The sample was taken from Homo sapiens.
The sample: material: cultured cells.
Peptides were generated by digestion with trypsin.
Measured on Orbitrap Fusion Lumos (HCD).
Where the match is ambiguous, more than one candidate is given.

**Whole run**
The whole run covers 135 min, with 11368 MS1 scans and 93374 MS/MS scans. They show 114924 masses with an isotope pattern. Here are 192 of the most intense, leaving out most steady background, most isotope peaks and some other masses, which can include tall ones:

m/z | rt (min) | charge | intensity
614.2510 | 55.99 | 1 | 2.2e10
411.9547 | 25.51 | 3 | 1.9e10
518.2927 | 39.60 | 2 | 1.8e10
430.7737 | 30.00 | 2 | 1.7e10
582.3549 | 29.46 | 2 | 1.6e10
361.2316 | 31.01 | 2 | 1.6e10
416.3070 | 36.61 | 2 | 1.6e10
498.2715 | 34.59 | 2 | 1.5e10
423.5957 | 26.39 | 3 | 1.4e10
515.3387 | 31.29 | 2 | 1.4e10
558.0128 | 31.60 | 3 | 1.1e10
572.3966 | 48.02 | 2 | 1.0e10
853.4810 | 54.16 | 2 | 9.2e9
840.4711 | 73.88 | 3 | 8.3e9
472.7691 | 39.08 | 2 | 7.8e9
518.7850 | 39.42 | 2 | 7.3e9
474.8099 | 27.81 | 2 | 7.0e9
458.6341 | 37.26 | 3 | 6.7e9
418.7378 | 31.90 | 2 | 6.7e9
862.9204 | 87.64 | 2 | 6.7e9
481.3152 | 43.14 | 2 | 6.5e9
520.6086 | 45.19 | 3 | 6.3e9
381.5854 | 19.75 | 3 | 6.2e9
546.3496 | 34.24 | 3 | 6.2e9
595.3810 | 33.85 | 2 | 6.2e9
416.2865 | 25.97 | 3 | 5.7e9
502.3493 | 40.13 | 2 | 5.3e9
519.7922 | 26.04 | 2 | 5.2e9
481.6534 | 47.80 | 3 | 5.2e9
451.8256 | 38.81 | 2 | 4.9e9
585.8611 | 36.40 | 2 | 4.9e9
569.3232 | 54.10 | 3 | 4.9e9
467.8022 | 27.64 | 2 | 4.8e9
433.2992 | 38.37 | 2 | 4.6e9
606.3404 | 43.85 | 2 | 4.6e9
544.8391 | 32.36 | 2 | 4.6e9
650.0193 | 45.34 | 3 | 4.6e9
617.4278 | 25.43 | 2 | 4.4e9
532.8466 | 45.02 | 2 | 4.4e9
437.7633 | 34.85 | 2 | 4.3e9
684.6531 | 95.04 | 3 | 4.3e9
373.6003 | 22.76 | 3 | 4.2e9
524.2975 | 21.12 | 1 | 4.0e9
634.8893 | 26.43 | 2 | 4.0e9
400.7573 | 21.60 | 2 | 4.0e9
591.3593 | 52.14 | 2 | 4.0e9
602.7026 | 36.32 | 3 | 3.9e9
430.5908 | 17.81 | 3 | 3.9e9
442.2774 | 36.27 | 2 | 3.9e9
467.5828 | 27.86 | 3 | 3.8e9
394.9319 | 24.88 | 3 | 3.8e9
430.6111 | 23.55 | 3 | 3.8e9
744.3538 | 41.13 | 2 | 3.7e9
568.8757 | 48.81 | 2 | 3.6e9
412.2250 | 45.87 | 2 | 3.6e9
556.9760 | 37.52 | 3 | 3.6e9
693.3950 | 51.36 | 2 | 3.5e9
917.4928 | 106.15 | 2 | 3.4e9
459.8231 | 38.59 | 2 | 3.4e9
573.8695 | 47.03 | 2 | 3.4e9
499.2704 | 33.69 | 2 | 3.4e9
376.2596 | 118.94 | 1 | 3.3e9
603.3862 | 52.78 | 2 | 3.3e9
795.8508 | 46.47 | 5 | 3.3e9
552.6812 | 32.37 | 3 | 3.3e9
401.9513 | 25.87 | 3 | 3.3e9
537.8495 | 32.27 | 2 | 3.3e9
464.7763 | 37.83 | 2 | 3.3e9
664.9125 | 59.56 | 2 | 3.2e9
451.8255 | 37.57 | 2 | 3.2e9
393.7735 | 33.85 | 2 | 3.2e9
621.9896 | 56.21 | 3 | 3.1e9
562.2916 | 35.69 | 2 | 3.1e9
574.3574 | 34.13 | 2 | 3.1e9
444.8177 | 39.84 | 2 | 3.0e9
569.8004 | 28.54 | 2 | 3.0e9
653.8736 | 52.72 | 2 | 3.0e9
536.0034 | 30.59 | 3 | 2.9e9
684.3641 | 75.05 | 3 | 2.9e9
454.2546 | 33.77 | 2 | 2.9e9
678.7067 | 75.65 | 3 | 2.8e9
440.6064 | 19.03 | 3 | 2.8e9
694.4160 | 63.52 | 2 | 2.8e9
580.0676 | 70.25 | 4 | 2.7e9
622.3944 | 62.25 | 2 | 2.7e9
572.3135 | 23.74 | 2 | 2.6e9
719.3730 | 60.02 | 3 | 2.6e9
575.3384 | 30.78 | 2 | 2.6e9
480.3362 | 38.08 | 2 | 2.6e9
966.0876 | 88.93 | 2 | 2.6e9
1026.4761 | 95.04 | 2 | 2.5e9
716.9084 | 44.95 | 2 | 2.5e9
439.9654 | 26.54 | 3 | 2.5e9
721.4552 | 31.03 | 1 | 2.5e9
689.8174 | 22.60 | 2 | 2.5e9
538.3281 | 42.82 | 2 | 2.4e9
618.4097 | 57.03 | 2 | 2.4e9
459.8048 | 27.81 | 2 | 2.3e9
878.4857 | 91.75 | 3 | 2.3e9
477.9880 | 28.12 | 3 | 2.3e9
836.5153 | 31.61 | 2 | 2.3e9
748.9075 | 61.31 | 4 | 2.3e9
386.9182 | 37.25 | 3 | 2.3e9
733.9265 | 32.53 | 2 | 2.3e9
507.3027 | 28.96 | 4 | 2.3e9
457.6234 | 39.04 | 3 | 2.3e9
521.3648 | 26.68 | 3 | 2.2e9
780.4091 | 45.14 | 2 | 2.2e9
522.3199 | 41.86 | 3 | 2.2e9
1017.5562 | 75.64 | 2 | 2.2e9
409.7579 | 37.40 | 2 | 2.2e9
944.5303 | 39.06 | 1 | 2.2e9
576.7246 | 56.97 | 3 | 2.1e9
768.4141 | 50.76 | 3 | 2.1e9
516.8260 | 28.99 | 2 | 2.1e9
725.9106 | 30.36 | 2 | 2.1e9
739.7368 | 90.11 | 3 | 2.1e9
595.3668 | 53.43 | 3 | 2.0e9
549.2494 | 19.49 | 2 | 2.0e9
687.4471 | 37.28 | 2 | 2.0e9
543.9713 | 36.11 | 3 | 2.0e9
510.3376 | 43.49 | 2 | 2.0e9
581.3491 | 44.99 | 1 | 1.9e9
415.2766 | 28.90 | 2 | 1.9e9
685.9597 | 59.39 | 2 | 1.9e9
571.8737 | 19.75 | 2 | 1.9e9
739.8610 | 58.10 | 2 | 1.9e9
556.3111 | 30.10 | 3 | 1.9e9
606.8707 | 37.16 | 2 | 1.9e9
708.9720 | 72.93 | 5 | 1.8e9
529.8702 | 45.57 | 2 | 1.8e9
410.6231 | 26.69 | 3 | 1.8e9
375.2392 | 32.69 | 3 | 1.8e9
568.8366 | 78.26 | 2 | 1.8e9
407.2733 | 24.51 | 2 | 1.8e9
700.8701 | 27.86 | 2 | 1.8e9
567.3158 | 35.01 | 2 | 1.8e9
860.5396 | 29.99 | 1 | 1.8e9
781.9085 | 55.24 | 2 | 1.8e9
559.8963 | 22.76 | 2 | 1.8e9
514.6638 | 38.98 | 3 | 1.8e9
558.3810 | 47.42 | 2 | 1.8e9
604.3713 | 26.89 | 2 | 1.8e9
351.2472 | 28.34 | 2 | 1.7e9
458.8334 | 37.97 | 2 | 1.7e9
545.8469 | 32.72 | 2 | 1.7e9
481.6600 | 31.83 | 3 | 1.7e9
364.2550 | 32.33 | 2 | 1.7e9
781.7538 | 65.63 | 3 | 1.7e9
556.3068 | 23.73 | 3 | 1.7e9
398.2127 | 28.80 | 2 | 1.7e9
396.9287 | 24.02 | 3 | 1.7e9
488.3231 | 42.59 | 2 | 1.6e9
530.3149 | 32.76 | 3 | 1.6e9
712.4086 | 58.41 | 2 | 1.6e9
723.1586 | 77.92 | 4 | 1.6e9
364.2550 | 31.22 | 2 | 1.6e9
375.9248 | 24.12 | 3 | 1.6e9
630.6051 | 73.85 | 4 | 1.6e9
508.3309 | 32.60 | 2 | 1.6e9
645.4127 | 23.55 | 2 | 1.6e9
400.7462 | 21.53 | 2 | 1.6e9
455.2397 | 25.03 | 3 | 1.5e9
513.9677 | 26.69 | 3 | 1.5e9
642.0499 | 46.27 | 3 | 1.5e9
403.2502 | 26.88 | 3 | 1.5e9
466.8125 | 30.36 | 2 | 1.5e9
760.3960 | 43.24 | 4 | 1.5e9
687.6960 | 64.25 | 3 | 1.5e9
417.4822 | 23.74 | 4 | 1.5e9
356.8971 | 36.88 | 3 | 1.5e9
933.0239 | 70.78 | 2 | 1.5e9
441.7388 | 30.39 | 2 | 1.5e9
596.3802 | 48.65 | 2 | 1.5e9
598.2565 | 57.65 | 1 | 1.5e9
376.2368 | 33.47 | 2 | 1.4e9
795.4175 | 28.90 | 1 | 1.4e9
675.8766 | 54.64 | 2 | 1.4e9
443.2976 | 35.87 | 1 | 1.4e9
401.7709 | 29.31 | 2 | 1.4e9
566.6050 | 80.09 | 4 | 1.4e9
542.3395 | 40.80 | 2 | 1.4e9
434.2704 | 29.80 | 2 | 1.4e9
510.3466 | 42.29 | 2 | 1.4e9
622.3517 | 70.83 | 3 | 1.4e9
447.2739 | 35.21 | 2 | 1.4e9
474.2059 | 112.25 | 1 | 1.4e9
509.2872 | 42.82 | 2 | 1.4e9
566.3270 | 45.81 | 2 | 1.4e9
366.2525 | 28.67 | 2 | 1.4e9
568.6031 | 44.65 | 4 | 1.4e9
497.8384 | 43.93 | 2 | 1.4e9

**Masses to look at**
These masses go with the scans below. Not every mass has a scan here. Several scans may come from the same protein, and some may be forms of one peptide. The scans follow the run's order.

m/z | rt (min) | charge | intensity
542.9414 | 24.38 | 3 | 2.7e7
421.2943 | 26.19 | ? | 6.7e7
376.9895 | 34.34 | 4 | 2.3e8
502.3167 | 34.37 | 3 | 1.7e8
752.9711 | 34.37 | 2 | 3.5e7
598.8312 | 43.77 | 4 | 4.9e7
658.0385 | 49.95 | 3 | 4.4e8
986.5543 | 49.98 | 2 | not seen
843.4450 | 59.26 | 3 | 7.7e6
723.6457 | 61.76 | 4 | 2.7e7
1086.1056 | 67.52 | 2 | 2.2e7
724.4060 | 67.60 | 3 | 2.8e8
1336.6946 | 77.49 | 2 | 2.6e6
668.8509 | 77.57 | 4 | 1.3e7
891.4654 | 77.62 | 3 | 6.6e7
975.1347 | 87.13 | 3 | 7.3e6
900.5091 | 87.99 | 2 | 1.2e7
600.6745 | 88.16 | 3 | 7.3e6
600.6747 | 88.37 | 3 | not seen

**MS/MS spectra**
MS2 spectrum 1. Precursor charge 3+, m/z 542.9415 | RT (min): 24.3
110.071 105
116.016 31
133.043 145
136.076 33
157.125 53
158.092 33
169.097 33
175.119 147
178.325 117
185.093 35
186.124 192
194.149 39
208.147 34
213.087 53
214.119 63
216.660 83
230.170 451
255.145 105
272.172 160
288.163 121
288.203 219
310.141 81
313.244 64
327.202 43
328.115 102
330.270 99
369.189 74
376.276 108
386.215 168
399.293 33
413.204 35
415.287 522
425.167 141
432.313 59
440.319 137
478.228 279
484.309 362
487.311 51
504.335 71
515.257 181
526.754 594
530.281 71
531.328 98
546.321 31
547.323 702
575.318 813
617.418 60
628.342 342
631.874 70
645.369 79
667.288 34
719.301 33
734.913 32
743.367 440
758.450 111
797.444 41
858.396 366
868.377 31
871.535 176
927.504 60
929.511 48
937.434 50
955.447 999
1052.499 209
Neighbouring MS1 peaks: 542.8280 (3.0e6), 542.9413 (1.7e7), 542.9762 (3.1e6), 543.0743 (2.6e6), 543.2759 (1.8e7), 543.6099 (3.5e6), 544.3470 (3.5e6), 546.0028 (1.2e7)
Fragment matches: C(cam) immonium 133.043, y1-NH3+ 158.092, y1+ 175.119, int(PD-CO) 185.093, b2++ 208.147, int(PD) 213.087, intact tag 230.170, y2-NH3+ 255.145, y2+ 272.172, b3++ 288.163, int(PPD) 310.141, int(PDD) 328.115, a1+ 330.270, y3-NH3+ 369.189, y3+ 386.215, b2+ 415.287, int(PPDD) 425.167, y8++ 478.228, y4+ 515.257, y9++ 526.754, a3+ 547.323, b3+ 575.318, y5+ 628.342, y6+ 743.367, y7+ 858.396, y8-H2O+ 937.434, y8+ 955.447, y9+ 1052.499
Sequence: K[+229.1629]GC[+57.0215]PPDDIENPR - 95%

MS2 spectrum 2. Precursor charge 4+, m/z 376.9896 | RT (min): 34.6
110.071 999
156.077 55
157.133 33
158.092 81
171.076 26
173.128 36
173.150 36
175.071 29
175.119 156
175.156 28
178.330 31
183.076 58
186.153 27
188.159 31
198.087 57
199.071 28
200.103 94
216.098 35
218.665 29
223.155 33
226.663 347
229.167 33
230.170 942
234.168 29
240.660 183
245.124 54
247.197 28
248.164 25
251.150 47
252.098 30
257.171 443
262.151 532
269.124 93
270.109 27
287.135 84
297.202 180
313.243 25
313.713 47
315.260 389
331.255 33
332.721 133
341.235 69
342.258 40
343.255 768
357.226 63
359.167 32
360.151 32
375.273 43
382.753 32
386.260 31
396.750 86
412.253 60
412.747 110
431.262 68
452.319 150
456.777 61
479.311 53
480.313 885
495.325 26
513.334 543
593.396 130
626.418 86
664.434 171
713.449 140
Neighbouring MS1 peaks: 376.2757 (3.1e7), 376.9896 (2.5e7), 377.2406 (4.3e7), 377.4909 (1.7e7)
Fragment matches: H immonium 110.071, int(QS-H2O) 198.087, int(AQ) 200.103, int(QS) 216.098, int(HL-CO) 223.155, intact tag 230.170, b2++ 240.660, int(HL) 251.150, y2++ 257.171, int(AQS-H2O) 269.124, int(AQS) 287.135, b3++ 297.202, y3++ 313.713, a1+ 315.260, b4++ 332.721, b1+ 343.255, y4++ 357.226, b5++ 396.750, y5-H2O++ 412.253, y5-NH3++ 412.747, b6-H2O++ 431.262, a2+ 452.319, y6++ 456.777, b2+ 480.313, y2-H2O+ 495.325, y2+ 513.334, b3+ 593.396, y3+ 626.418, b4+ 664.434, y4+ 713.449
Sequence: [+229.1629]-IHLAQSLHK[+229.1629] - 99%

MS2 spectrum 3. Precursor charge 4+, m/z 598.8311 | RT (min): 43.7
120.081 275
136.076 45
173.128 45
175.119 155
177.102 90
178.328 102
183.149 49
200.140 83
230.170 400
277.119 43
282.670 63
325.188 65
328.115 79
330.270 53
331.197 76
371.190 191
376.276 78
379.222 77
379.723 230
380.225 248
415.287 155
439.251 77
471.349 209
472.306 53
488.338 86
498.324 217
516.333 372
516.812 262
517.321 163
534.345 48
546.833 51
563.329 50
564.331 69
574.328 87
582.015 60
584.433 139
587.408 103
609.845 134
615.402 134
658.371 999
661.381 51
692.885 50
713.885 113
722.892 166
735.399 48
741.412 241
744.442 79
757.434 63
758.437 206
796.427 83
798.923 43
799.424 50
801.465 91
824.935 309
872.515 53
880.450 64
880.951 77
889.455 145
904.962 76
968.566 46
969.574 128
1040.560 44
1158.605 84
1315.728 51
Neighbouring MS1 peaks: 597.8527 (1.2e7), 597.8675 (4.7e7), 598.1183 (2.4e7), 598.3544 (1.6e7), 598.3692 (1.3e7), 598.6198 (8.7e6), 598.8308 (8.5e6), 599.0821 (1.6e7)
Fragment matches: F immonium 120.081, y1+ 175.119, intact tag 230.170, int(FE) 277.119, a1+ 330.270, b2+ 415.287, y9+++ 439.251, int(NK[+229.1629]) 472.306, a3+ 488.338, b3-H2O+ 498.324, b3+ 516.333, y6++ 516.812, y7++ 574.328, a4+ 587.408, y8++ 609.845, b4+ 615.402, y9++ 658.371, y10-H2O++ 713.885, y10++ 722.892, b5+ 744.442, y11++ 796.427, b6+ 801.465, y12++ 824.935, y13-H2O++ 880.450, y13-NH3++ 880.951, y13++ 889.455, y9+ 1315.728
Sequence: K[+229.1629]GTVEGFEPADNK[+229.1629]C[+57.0215]LLR - 99%

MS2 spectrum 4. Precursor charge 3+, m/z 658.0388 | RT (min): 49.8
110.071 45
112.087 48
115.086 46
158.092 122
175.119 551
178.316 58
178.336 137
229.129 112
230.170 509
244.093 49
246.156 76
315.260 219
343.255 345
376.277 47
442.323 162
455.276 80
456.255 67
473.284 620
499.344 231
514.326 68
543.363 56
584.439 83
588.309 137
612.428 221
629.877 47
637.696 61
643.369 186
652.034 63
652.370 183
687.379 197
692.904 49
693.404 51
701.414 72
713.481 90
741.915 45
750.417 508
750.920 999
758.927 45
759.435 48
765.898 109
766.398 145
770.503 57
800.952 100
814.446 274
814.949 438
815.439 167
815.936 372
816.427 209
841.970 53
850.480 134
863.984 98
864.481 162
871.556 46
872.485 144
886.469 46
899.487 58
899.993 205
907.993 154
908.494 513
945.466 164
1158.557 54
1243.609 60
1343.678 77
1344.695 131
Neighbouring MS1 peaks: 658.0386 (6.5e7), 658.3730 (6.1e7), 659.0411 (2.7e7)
Fragment matches: R-NH3 immonium 112.087, y1-NH3+ 158.092, y1+ 175.119, y2-NH3+ 229.129, intact tag 230.170, int(DQ) 244.093, y2+ 246.156, a1+ 315.260, b1+ 343.255, b2+ 442.323, y4-H2O+ 455.276, y4-NH3+ 456.255, y4+ 473.284, b3+ 499.344, b8++ 514.326, y5+ 588.309, b4+ 612.428, b10++ 643.369, precursor-H2O+++ 652.034, precursor-NH3+++ 652.370, y6+ 687.379, b11++ 692.904, b11++ isotope 693.404, b5+ 713.481, b12++ 750.417, y14++ 765.898, y14++ isotope 766.398, b6+ 770.503, b13++ 814.446, b13++ isotope 814.949, y15++ 815.439, y7+ 816.427, b14++ 863.984, b14++ isotope 864.481, y8+ 945.466
Sequence: [+229.1629]-LVGLTGTREEVDQVAR - 99%

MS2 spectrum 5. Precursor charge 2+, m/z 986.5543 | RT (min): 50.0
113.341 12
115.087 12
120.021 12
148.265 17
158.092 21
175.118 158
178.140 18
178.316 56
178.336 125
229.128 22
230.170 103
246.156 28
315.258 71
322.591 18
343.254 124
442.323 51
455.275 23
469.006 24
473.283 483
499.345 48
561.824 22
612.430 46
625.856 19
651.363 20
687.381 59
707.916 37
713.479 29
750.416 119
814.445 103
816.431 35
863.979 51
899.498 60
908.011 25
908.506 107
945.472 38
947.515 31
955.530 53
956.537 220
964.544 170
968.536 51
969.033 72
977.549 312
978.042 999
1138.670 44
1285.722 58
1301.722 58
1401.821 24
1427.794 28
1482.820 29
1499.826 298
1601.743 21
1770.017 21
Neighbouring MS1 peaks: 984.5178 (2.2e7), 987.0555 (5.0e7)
The same neutral mass as scan 4, at another charge and at about the same time. The peaks in common include that scan's b13++, b14++, y1+, y2+, y4+, y6+, y7+ and y8+.
Fragment matches: y1-NH3+ 158.092, y1+ 175.118, y2-NH3+ 229.128, intact tag 230.170, y2+ 246.156, a1+ 315.258, b1+ 343.254, b2+ 442.323, y4-H2O+ 455.275, y4+ 473.283, b3+ 499.345, b4+ 612.430, y6+ 687.381, b5+ 713.479, b12++ 750.416, b13++ 814.445, y7+ 816.431, b14++ 863.979, b15++ 899.498, y8+ 945.472, precursor-H2O++ 977.549, precursor-NH3++ 978.042, b9-H2O+ 1138.670, b10+ 1285.722, b12+ 1499.826
Sequence: [+229.1629]-LVGLTGTREEVDQVAR - 99%

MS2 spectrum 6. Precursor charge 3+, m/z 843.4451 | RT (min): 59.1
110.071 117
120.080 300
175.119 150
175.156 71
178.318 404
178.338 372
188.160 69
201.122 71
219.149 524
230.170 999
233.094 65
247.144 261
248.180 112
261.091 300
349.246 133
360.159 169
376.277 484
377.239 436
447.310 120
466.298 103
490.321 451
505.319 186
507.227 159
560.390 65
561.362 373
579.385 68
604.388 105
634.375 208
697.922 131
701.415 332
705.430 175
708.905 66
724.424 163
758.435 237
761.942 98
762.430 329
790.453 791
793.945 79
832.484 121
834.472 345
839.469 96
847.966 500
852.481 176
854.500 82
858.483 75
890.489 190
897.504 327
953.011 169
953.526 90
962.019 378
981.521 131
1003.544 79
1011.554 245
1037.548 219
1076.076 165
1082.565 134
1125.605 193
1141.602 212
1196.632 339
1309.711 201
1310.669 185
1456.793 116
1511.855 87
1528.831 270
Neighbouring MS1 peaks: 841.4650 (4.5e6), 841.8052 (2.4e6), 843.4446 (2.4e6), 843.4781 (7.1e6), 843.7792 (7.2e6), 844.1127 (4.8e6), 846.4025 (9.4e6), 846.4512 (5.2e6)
Fragment matches: none made
Sequence: none found

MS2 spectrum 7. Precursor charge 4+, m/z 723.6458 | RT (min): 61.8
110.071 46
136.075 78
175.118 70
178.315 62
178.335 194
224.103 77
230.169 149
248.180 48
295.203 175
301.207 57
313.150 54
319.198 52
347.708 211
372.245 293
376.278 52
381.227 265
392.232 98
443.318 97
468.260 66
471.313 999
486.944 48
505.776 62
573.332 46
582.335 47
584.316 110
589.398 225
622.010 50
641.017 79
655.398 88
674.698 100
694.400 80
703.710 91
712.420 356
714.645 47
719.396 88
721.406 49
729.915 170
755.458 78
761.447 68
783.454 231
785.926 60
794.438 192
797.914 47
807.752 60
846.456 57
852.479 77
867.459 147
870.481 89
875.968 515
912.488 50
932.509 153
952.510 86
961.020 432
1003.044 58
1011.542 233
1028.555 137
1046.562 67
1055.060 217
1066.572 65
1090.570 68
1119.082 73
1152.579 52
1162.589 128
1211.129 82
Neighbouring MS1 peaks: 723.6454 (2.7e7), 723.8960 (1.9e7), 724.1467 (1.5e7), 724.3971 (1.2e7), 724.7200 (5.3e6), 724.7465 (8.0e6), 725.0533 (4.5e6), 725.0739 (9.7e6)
Fragment matches: Y immonium 136.075, y1+ 175.118, intact tag 230.169, y3++ 295.203, b1+ 301.207, int(PSGA) 313.150, b2+ 372.245, y5++ 381.227, a3+ 443.318, b3+ 471.313, y11+++ 486.944, y8++ 573.332, y13+++ 584.316, y3+ 589.398, y14+++ 622.010, y15+++ 641.017, b5+ 655.398, y16+++ 674.698, y10++ 694.400, y17+++ 703.710, b6+ 712.420, precursor-NH3++++ 719.396, y11-NH3++ 721.406, y11++ 729.915, a7+ 755.458, y5+ 761.447, b7+ 783.454, y12-NH3++ 785.926, y12++ 794.438, y21+++ 807.752, b8-H2O+ 852.479, y13-NH3++ 867.459, b8+ 870.481, y13++ 875.968, y14++ 932.509, y15-NH3++ 952.510, y15++ 961.020, y16++ 1011.542, b10+ 1028.555, y17++ 1055.060, y18++ 1090.570, y19++ 1119.082, y21++ 1211.129
Sequence: [+229.1629]-AAVPSGASTGIYEALELRDGDK[+229.1629]GR - 99%

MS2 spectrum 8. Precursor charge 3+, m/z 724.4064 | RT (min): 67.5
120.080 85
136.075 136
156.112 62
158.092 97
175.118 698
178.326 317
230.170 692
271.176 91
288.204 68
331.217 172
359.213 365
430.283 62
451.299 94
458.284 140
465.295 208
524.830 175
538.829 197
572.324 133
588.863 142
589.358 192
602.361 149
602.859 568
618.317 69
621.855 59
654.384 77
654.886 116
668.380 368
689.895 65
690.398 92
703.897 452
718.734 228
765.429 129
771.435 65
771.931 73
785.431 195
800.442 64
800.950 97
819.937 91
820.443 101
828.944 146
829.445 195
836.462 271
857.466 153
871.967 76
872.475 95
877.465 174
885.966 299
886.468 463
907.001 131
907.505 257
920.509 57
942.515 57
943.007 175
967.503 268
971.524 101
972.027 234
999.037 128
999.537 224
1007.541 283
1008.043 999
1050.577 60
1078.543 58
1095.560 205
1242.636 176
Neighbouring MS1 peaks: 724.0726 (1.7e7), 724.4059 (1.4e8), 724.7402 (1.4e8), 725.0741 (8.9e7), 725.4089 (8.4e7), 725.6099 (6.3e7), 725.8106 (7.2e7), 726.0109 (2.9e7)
Fragment matches: F immonium 120.080, Y immonium 136.075, y1-NH3+ 158.092, y1+ 175.118, intact tag 230.170, y2-NH3+ 271.176, y2+ 288.204, a1+ 331.217, b1+ 359.213, a2+ 430.283, b2+ 458.284, b4++ 465.295, b5++ 538.829, b3+ 572.324, y5+ 602.361, b6++ 602.859, b7++ 668.380, b8++ 703.897, precursor-NH3+++ 718.734, y6+ 765.429, b9++ 785.431, y11++ 800.442, y11++ isotope 800.950, b10-H2O++ 819.937, b10-H2O++ isotope 820.443, b10++ 828.944, b10++ isotope 829.445, y7+ 836.462, y12++ 857.466, b11++ 885.966, b11++ isotope 886.468, y13++ 907.001, y13++ isotope 907.505, b12++ 942.515, y8+ 967.503, y9-NH3+ 1078.543, y9+ 1095.560, y10+ 1242.636
Sequence: [+229.1629]-EVNK[+229.1629]FQMAYSNLLR - 99%

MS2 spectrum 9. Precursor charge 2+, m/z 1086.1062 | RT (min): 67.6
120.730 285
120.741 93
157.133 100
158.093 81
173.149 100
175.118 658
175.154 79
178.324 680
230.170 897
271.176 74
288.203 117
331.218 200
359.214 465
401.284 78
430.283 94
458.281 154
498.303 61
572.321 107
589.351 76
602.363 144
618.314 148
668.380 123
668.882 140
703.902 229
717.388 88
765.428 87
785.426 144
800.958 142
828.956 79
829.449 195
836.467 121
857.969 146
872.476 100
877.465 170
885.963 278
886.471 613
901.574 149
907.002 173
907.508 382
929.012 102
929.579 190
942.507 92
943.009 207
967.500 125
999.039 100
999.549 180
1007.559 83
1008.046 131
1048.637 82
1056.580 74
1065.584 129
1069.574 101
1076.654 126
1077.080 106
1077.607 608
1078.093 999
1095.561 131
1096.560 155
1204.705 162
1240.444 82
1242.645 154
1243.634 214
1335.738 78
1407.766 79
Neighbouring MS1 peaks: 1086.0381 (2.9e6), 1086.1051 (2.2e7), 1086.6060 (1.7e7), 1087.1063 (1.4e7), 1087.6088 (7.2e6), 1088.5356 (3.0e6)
Same neutral mass as scan 8, at another charge and at about the same time. The peaks in common include scan 8's y2+, y5+, y6+, y7+, y8+, y9+, y10+ and y13++.
Fragment matches: y1-NH3+ 158.093, y1+ 175.118, intact tag 230.170, y2-NH3+ 271.176, y2+ 288.203, a1+ 331.218, b1+ 359.214, y3+ 401.284, a2+ 430.283, b2+ 458.281, y4-NH3+ 498.303, b3+ 572.321, y5+ 602.363, b7++ 668.380, b7++ isotope 668.882, b8++ 703.902, y6+ 765.428, b9++ 785.426, b10++ 828.956, y7+ 836.467, b11-NH3++ 877.465, b11++ 885.963, y13++ 907.002, b4+ 929.579, b12++ 942.507, b12++ isotope 943.009, y8+ 967.500, b13++ 999.039, b13++ isotope 999.549, b5+ 1076.654, precursor-NH3++ 1077.607, y9+ 1095.561, y9+ isotope 1096.560, b6+ 1204.705, y10+ 1242.645, b7+ 1335.738
Sequence: [+229.1629]-EVNK[+229.1629]FQMAYSNLLR - 99%

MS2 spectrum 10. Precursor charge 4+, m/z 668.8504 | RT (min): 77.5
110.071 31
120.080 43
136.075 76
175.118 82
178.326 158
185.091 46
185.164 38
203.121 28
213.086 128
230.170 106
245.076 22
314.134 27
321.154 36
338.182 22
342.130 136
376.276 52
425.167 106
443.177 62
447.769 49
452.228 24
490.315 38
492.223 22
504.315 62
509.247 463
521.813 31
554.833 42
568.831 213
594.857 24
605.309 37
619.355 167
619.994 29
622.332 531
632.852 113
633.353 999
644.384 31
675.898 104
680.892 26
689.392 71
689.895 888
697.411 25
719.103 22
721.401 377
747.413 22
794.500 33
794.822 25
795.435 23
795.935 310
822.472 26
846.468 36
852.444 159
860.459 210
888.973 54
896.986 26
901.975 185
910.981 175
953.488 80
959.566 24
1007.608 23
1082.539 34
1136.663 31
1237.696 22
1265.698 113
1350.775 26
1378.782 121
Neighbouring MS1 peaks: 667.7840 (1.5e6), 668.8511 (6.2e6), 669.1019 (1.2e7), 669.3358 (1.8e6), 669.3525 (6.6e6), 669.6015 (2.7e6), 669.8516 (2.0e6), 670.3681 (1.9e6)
Fragment matches: F immonium 120.080, Y immonium 136.075, y1+ 175.118, int(PD-CO) 185.091, int(PD) 213.086, intact tag 230.170, int(DE) 245.076, y2-NH3+ 321.154, y2+ 338.182, int(PDE) 342.130, int(PDET) 443.177, b3++ 447.769, y3+ 452.228, y4-NH3+ 492.223, b4++ 504.315, y4+ 509.247, b5++ 568.831, y5-NH3+ 605.309, y5+ 622.332, b6++ 633.353, b7-H2O++ 680.892, b7++ 689.895, y6+ 721.401, b9++ 795.935, y7+ 852.444, b10++ 860.459, b11-H2O++ 901.975, b11++ 910.981, y8+ 953.488, b4+ 1007.608, y9+ 1082.539, b5+ 1136.663, a6+ 1237.696, b6+ 1265.698, b7+ 1378.782
Sequence: [+229.1629]-K[+229.1629]C[+57.0215]FIEEIPDETMVIGNYR - 99%

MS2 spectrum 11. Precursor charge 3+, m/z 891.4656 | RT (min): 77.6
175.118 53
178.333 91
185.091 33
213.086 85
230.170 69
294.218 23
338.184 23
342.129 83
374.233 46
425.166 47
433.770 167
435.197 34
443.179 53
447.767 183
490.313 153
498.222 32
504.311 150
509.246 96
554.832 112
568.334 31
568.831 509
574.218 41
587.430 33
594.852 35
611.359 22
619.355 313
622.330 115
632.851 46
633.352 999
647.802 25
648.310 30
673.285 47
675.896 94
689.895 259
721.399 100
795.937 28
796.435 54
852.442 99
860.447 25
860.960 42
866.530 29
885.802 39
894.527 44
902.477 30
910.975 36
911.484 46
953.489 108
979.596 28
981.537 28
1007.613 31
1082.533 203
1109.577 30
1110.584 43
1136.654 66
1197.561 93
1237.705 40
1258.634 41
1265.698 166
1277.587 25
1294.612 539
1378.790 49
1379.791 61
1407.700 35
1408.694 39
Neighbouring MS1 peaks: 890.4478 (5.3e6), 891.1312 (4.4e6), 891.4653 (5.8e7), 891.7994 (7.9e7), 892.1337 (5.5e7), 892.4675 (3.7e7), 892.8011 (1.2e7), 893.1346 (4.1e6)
Same neutral mass as scan 10, in a different charge state and at about the same time. Recurring here: that scan's y1+, y2+, y4+, y5+, y6+, y7+, y8+ and y9+.
Fragment matches: y1+ 175.118, int(PD-CO) 185.091, int(PD) 213.086, intact tag 230.170, b1++ 294.218, y2+ 338.184, int(PDE) 342.129, b2++ 374.233, y3-NH3+ 435.197, int(PDET) 443.179, b3++ 447.767, b4++ 504.311, y4+ 509.246, b5++ 568.831, int(PDETM) 574.218, b1+ 587.430, y5+ 622.330, b6++ 633.352, y11++ 647.802, int(PDETMV) 673.285, b7++ 689.895, y6+ 721.399, b9++ 795.937, b9++ isotope 796.435, y7+ 852.442, b10++ 860.447, a3+ 866.530, b3+ 894.527, b11-NH3++ 902.477, b11++ 910.975, b11++ isotope 911.484, y8+ 953.489, b4+ 1007.613, y9+ 1082.533, b5+ 1136.654, y10+ 1197.561, a6+ 1237.705, b6+ 1265.698, y11-NH3+ 1277.587, y11+ 1294.612, b7+ 1378.790, b7+ isotope 1379.791, y12+ 1407.700, y12+ isotope 1408.694
Sequence: [+229.1629]-K[+229.1629]C[+57.0215]FIEEIPDETMVIGNYR - 99%

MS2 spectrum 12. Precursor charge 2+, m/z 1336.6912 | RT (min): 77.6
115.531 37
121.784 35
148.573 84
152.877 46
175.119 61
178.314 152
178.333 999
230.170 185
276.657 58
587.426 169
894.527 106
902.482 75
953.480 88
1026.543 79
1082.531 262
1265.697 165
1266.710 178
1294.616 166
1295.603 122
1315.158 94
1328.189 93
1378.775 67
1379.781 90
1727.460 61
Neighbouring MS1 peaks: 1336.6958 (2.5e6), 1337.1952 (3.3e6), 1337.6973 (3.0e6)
Same neutral mass as scan 10, at another charge and at about the same time. Shared peaks include that scan's b6+, b7+, y1+, y8+ and y9+.
Fragment matches: y1+ 175.119, intact tag 230.170, b1+ 587.426, b3+ 894.527, y8+ 953.480, y9+ 1082.531, b6+ 1265.697, b6+ isotope 1266.710, y11+ 1294.616, precursor-NH3++ 1328.189, b7+ 1378.775, b7+ isotope 1379.781
Sequence: [+229.1629]-K[+229.1629]C[+57.0215]FIEEIPDETMVIGNYR - 90%

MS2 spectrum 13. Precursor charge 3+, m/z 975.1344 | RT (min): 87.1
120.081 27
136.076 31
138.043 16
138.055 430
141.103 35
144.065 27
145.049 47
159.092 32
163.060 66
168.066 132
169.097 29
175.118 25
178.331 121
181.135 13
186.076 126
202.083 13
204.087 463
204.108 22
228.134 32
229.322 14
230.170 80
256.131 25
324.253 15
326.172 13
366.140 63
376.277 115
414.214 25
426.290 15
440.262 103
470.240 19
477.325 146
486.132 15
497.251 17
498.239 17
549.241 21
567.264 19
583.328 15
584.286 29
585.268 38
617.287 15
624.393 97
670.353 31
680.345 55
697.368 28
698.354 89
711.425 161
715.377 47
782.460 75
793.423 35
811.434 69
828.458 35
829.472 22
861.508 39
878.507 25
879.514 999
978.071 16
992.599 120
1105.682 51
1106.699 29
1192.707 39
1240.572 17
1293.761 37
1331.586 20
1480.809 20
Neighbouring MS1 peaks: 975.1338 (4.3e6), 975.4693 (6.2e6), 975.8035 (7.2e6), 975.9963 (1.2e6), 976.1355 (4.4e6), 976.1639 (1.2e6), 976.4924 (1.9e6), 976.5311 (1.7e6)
Fragment matches: none made
Sequence: unidentified

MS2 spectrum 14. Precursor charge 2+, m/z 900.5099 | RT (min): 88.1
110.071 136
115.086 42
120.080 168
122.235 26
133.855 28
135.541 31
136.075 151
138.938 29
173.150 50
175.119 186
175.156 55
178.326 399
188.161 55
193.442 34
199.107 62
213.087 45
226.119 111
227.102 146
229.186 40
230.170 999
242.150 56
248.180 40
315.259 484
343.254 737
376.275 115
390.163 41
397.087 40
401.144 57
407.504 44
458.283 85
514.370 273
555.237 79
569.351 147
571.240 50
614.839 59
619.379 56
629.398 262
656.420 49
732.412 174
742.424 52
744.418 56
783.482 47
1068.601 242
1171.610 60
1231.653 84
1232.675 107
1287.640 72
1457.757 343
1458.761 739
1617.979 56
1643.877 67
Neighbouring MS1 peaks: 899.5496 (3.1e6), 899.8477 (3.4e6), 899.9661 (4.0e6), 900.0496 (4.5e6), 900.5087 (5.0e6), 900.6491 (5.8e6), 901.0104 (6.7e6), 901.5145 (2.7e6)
Fragment matches: Y immonium 136.075, y1+ 175.119, int(PE-CO) 199.107, int(PQ) 226.119, int(PE) 227.102, intact tag 230.170, a1+ 315.259, b1+ 343.254, int(PEY) 390.163, y4+ 514.370, int(PQVDD) 555.237, b3+ 569.351, y5+ 629.398, b4+ 732.412, y6+ 744.418, y9+ 1068.601, b8+ 1171.610, y10+ 1231.653, y12+ 1457.757
Sequence: [+229.1629]-LPEYPQVDDLLLR - 99%

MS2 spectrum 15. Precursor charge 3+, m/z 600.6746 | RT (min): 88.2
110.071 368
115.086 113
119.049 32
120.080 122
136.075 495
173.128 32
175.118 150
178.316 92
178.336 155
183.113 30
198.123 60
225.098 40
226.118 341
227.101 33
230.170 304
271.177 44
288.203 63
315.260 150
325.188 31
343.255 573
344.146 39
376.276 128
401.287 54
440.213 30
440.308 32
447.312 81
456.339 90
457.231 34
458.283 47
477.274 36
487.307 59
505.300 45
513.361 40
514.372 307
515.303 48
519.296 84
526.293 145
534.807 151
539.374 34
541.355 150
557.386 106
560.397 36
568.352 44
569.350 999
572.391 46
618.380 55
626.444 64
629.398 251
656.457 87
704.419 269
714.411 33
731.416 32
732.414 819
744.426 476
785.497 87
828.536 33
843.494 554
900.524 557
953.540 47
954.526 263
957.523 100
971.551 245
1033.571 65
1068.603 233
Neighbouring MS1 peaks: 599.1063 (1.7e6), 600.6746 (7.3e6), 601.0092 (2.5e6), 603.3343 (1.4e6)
The same neutral mass as scan 14, in a different charge state and at about the same time. The peaks in common include scan 14's b1+, b3+, b4+, y1+, y4+, y5+, y6+ and y9+.
Fragment matches: Y immonium 136.075, y1+ 175.118, int(PQ-CO) 198.123, int(PQ) 226.118, int(PE) 227.101, intact tag 230.170, y2-NH3+ 271.177, y2+ 288.203, a1+ 315.260, int(PQV) 325.188, b1+ 343.255, int(DDL) 344.146, y3+ 401.287, int(PQVD) 440.213, b2+ 440.308, int(DDLL) 457.231, y8-H2O++ 477.274, y4+ 514.372, y9-NH3++ 526.293, y9++ 534.807, a3+ 541.355, b3+ 569.350, y5+ 629.398, a4+ 704.419, b4+ 732.414, y6+ 744.426, y7+ 843.494, y8-H2O+ 953.540, y8-NH3+ 954.526, b6+ 957.523, y8+ 971.551, y9+ 1068.603
Sequence: [+229.1629]-LPEYPQVDDLLLR - 99%

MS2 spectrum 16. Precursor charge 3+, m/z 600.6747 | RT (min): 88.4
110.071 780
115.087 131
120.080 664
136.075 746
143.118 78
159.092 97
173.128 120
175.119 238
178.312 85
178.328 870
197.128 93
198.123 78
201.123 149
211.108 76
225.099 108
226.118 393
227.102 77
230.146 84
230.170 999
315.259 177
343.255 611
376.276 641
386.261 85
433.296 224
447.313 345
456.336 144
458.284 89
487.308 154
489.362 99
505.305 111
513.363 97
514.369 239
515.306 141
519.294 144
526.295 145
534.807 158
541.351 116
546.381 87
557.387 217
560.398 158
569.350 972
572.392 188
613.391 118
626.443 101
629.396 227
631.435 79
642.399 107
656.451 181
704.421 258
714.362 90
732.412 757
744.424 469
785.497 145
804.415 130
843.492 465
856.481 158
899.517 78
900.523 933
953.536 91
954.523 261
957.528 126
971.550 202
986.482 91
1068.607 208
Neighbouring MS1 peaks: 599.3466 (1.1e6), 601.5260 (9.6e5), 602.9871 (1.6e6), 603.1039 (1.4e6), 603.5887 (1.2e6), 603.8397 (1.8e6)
The same precursor as scan 15 and at about the same time. The peaks in common include scan 15's y1+, y4+, y5+, y6+, y7+, y8+, y9+ and y9++.
Fragment matches: Y immonium 136.075, y1+ 175.119, intact tag 230.170, a1+ 315.259, b1+ 343.255, y4+ 514.369, y9-NH3++ 526.295, y9++ 534.807, a3+ 541.351, b3+ 569.350, y5+ 629.396, a4+ 704.421, b4+ 732.412, y6+ 744.424, y7+ 843.492, y8-H2O+ 953.536, y8-NH3+ 954.523, b6+ 957.528, y8+ 971.550, y9+ 1068.607
Sequence: [+229.1629]-LPEYPQVDDLLLR - 99%

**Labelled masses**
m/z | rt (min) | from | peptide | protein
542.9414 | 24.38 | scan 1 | K[+229.1629]GC[+57.0215]PPDDIENPR | ITGB1
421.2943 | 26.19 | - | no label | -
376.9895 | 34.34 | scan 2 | [+229.1629]-IHLAQSLHK[+229.1629] | CSE1L
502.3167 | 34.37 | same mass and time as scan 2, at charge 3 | [+229.1629]-IHLAQSLHK[+229.1629] | CSE1L
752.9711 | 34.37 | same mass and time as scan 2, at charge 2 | [+229.1629]-IHLAQSLHK[+229.1629] | CSE1L
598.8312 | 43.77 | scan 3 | K[+229.1629]GTVEGFEPADNK[+229.1629]C[+57.0215]LLR | SRP14
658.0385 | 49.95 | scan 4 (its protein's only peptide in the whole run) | [+229.1629]-LVGLTGTREEVDQVAR | SCO1 (rests on one peptide)
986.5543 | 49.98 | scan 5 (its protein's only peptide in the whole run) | [+229.1629]-LVGLTGTREEVDQVAR | SCO1 (rests on one peptide)
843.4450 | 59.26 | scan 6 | no label | -
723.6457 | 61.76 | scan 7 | [+229.1629]-AAVPSGASTGIYEALELRDGDK[+229.1629]GR | ENO3
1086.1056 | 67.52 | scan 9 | [+229.1629]-EVNK[+229.1629]FQMAYSNLLR | SRP14
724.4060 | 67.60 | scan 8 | [+229.1629]-EVNK[+229.1629]FQMAYSNLLR | SRP14
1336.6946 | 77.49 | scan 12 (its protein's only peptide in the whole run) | [+229.1629]-K[+229.1629]C[+57.0215]FIEEIPDETMVIGNYR | TMED9 (rests on one peptide)
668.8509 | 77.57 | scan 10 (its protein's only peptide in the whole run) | [+229.1629]-K[+229.1629]C[+57.0215]FIEEIPDETMVIGNYR | TMED9 (rests on one peptide)
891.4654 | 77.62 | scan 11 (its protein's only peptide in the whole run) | [+229.1629]-K[+229.1629]C[+57.0215]FIEEIPDETMVIGNYR | TMED9 (rests on one peptide)
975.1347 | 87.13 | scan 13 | no label | -
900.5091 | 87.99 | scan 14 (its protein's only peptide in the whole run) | [+229.1629]-LPEYPQVDDLLLR | EIF2B4 (rests on one peptide)
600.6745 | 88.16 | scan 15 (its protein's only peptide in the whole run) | [+229.1629]-LPEYPQVDDLLLR | EIF2B4 (rests on one peptide)
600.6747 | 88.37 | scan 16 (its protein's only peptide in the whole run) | [+229.1629]-LPEYPQVDDLLLR | EIF2B4 (rests on one peptide)

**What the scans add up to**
- Scans 3, 8 and 9: 2 peptides of Signal recognition particle 14 kDa protein (SRP14, P37108). These scans cover residues 43-59 and 75-88 of its 136 residues.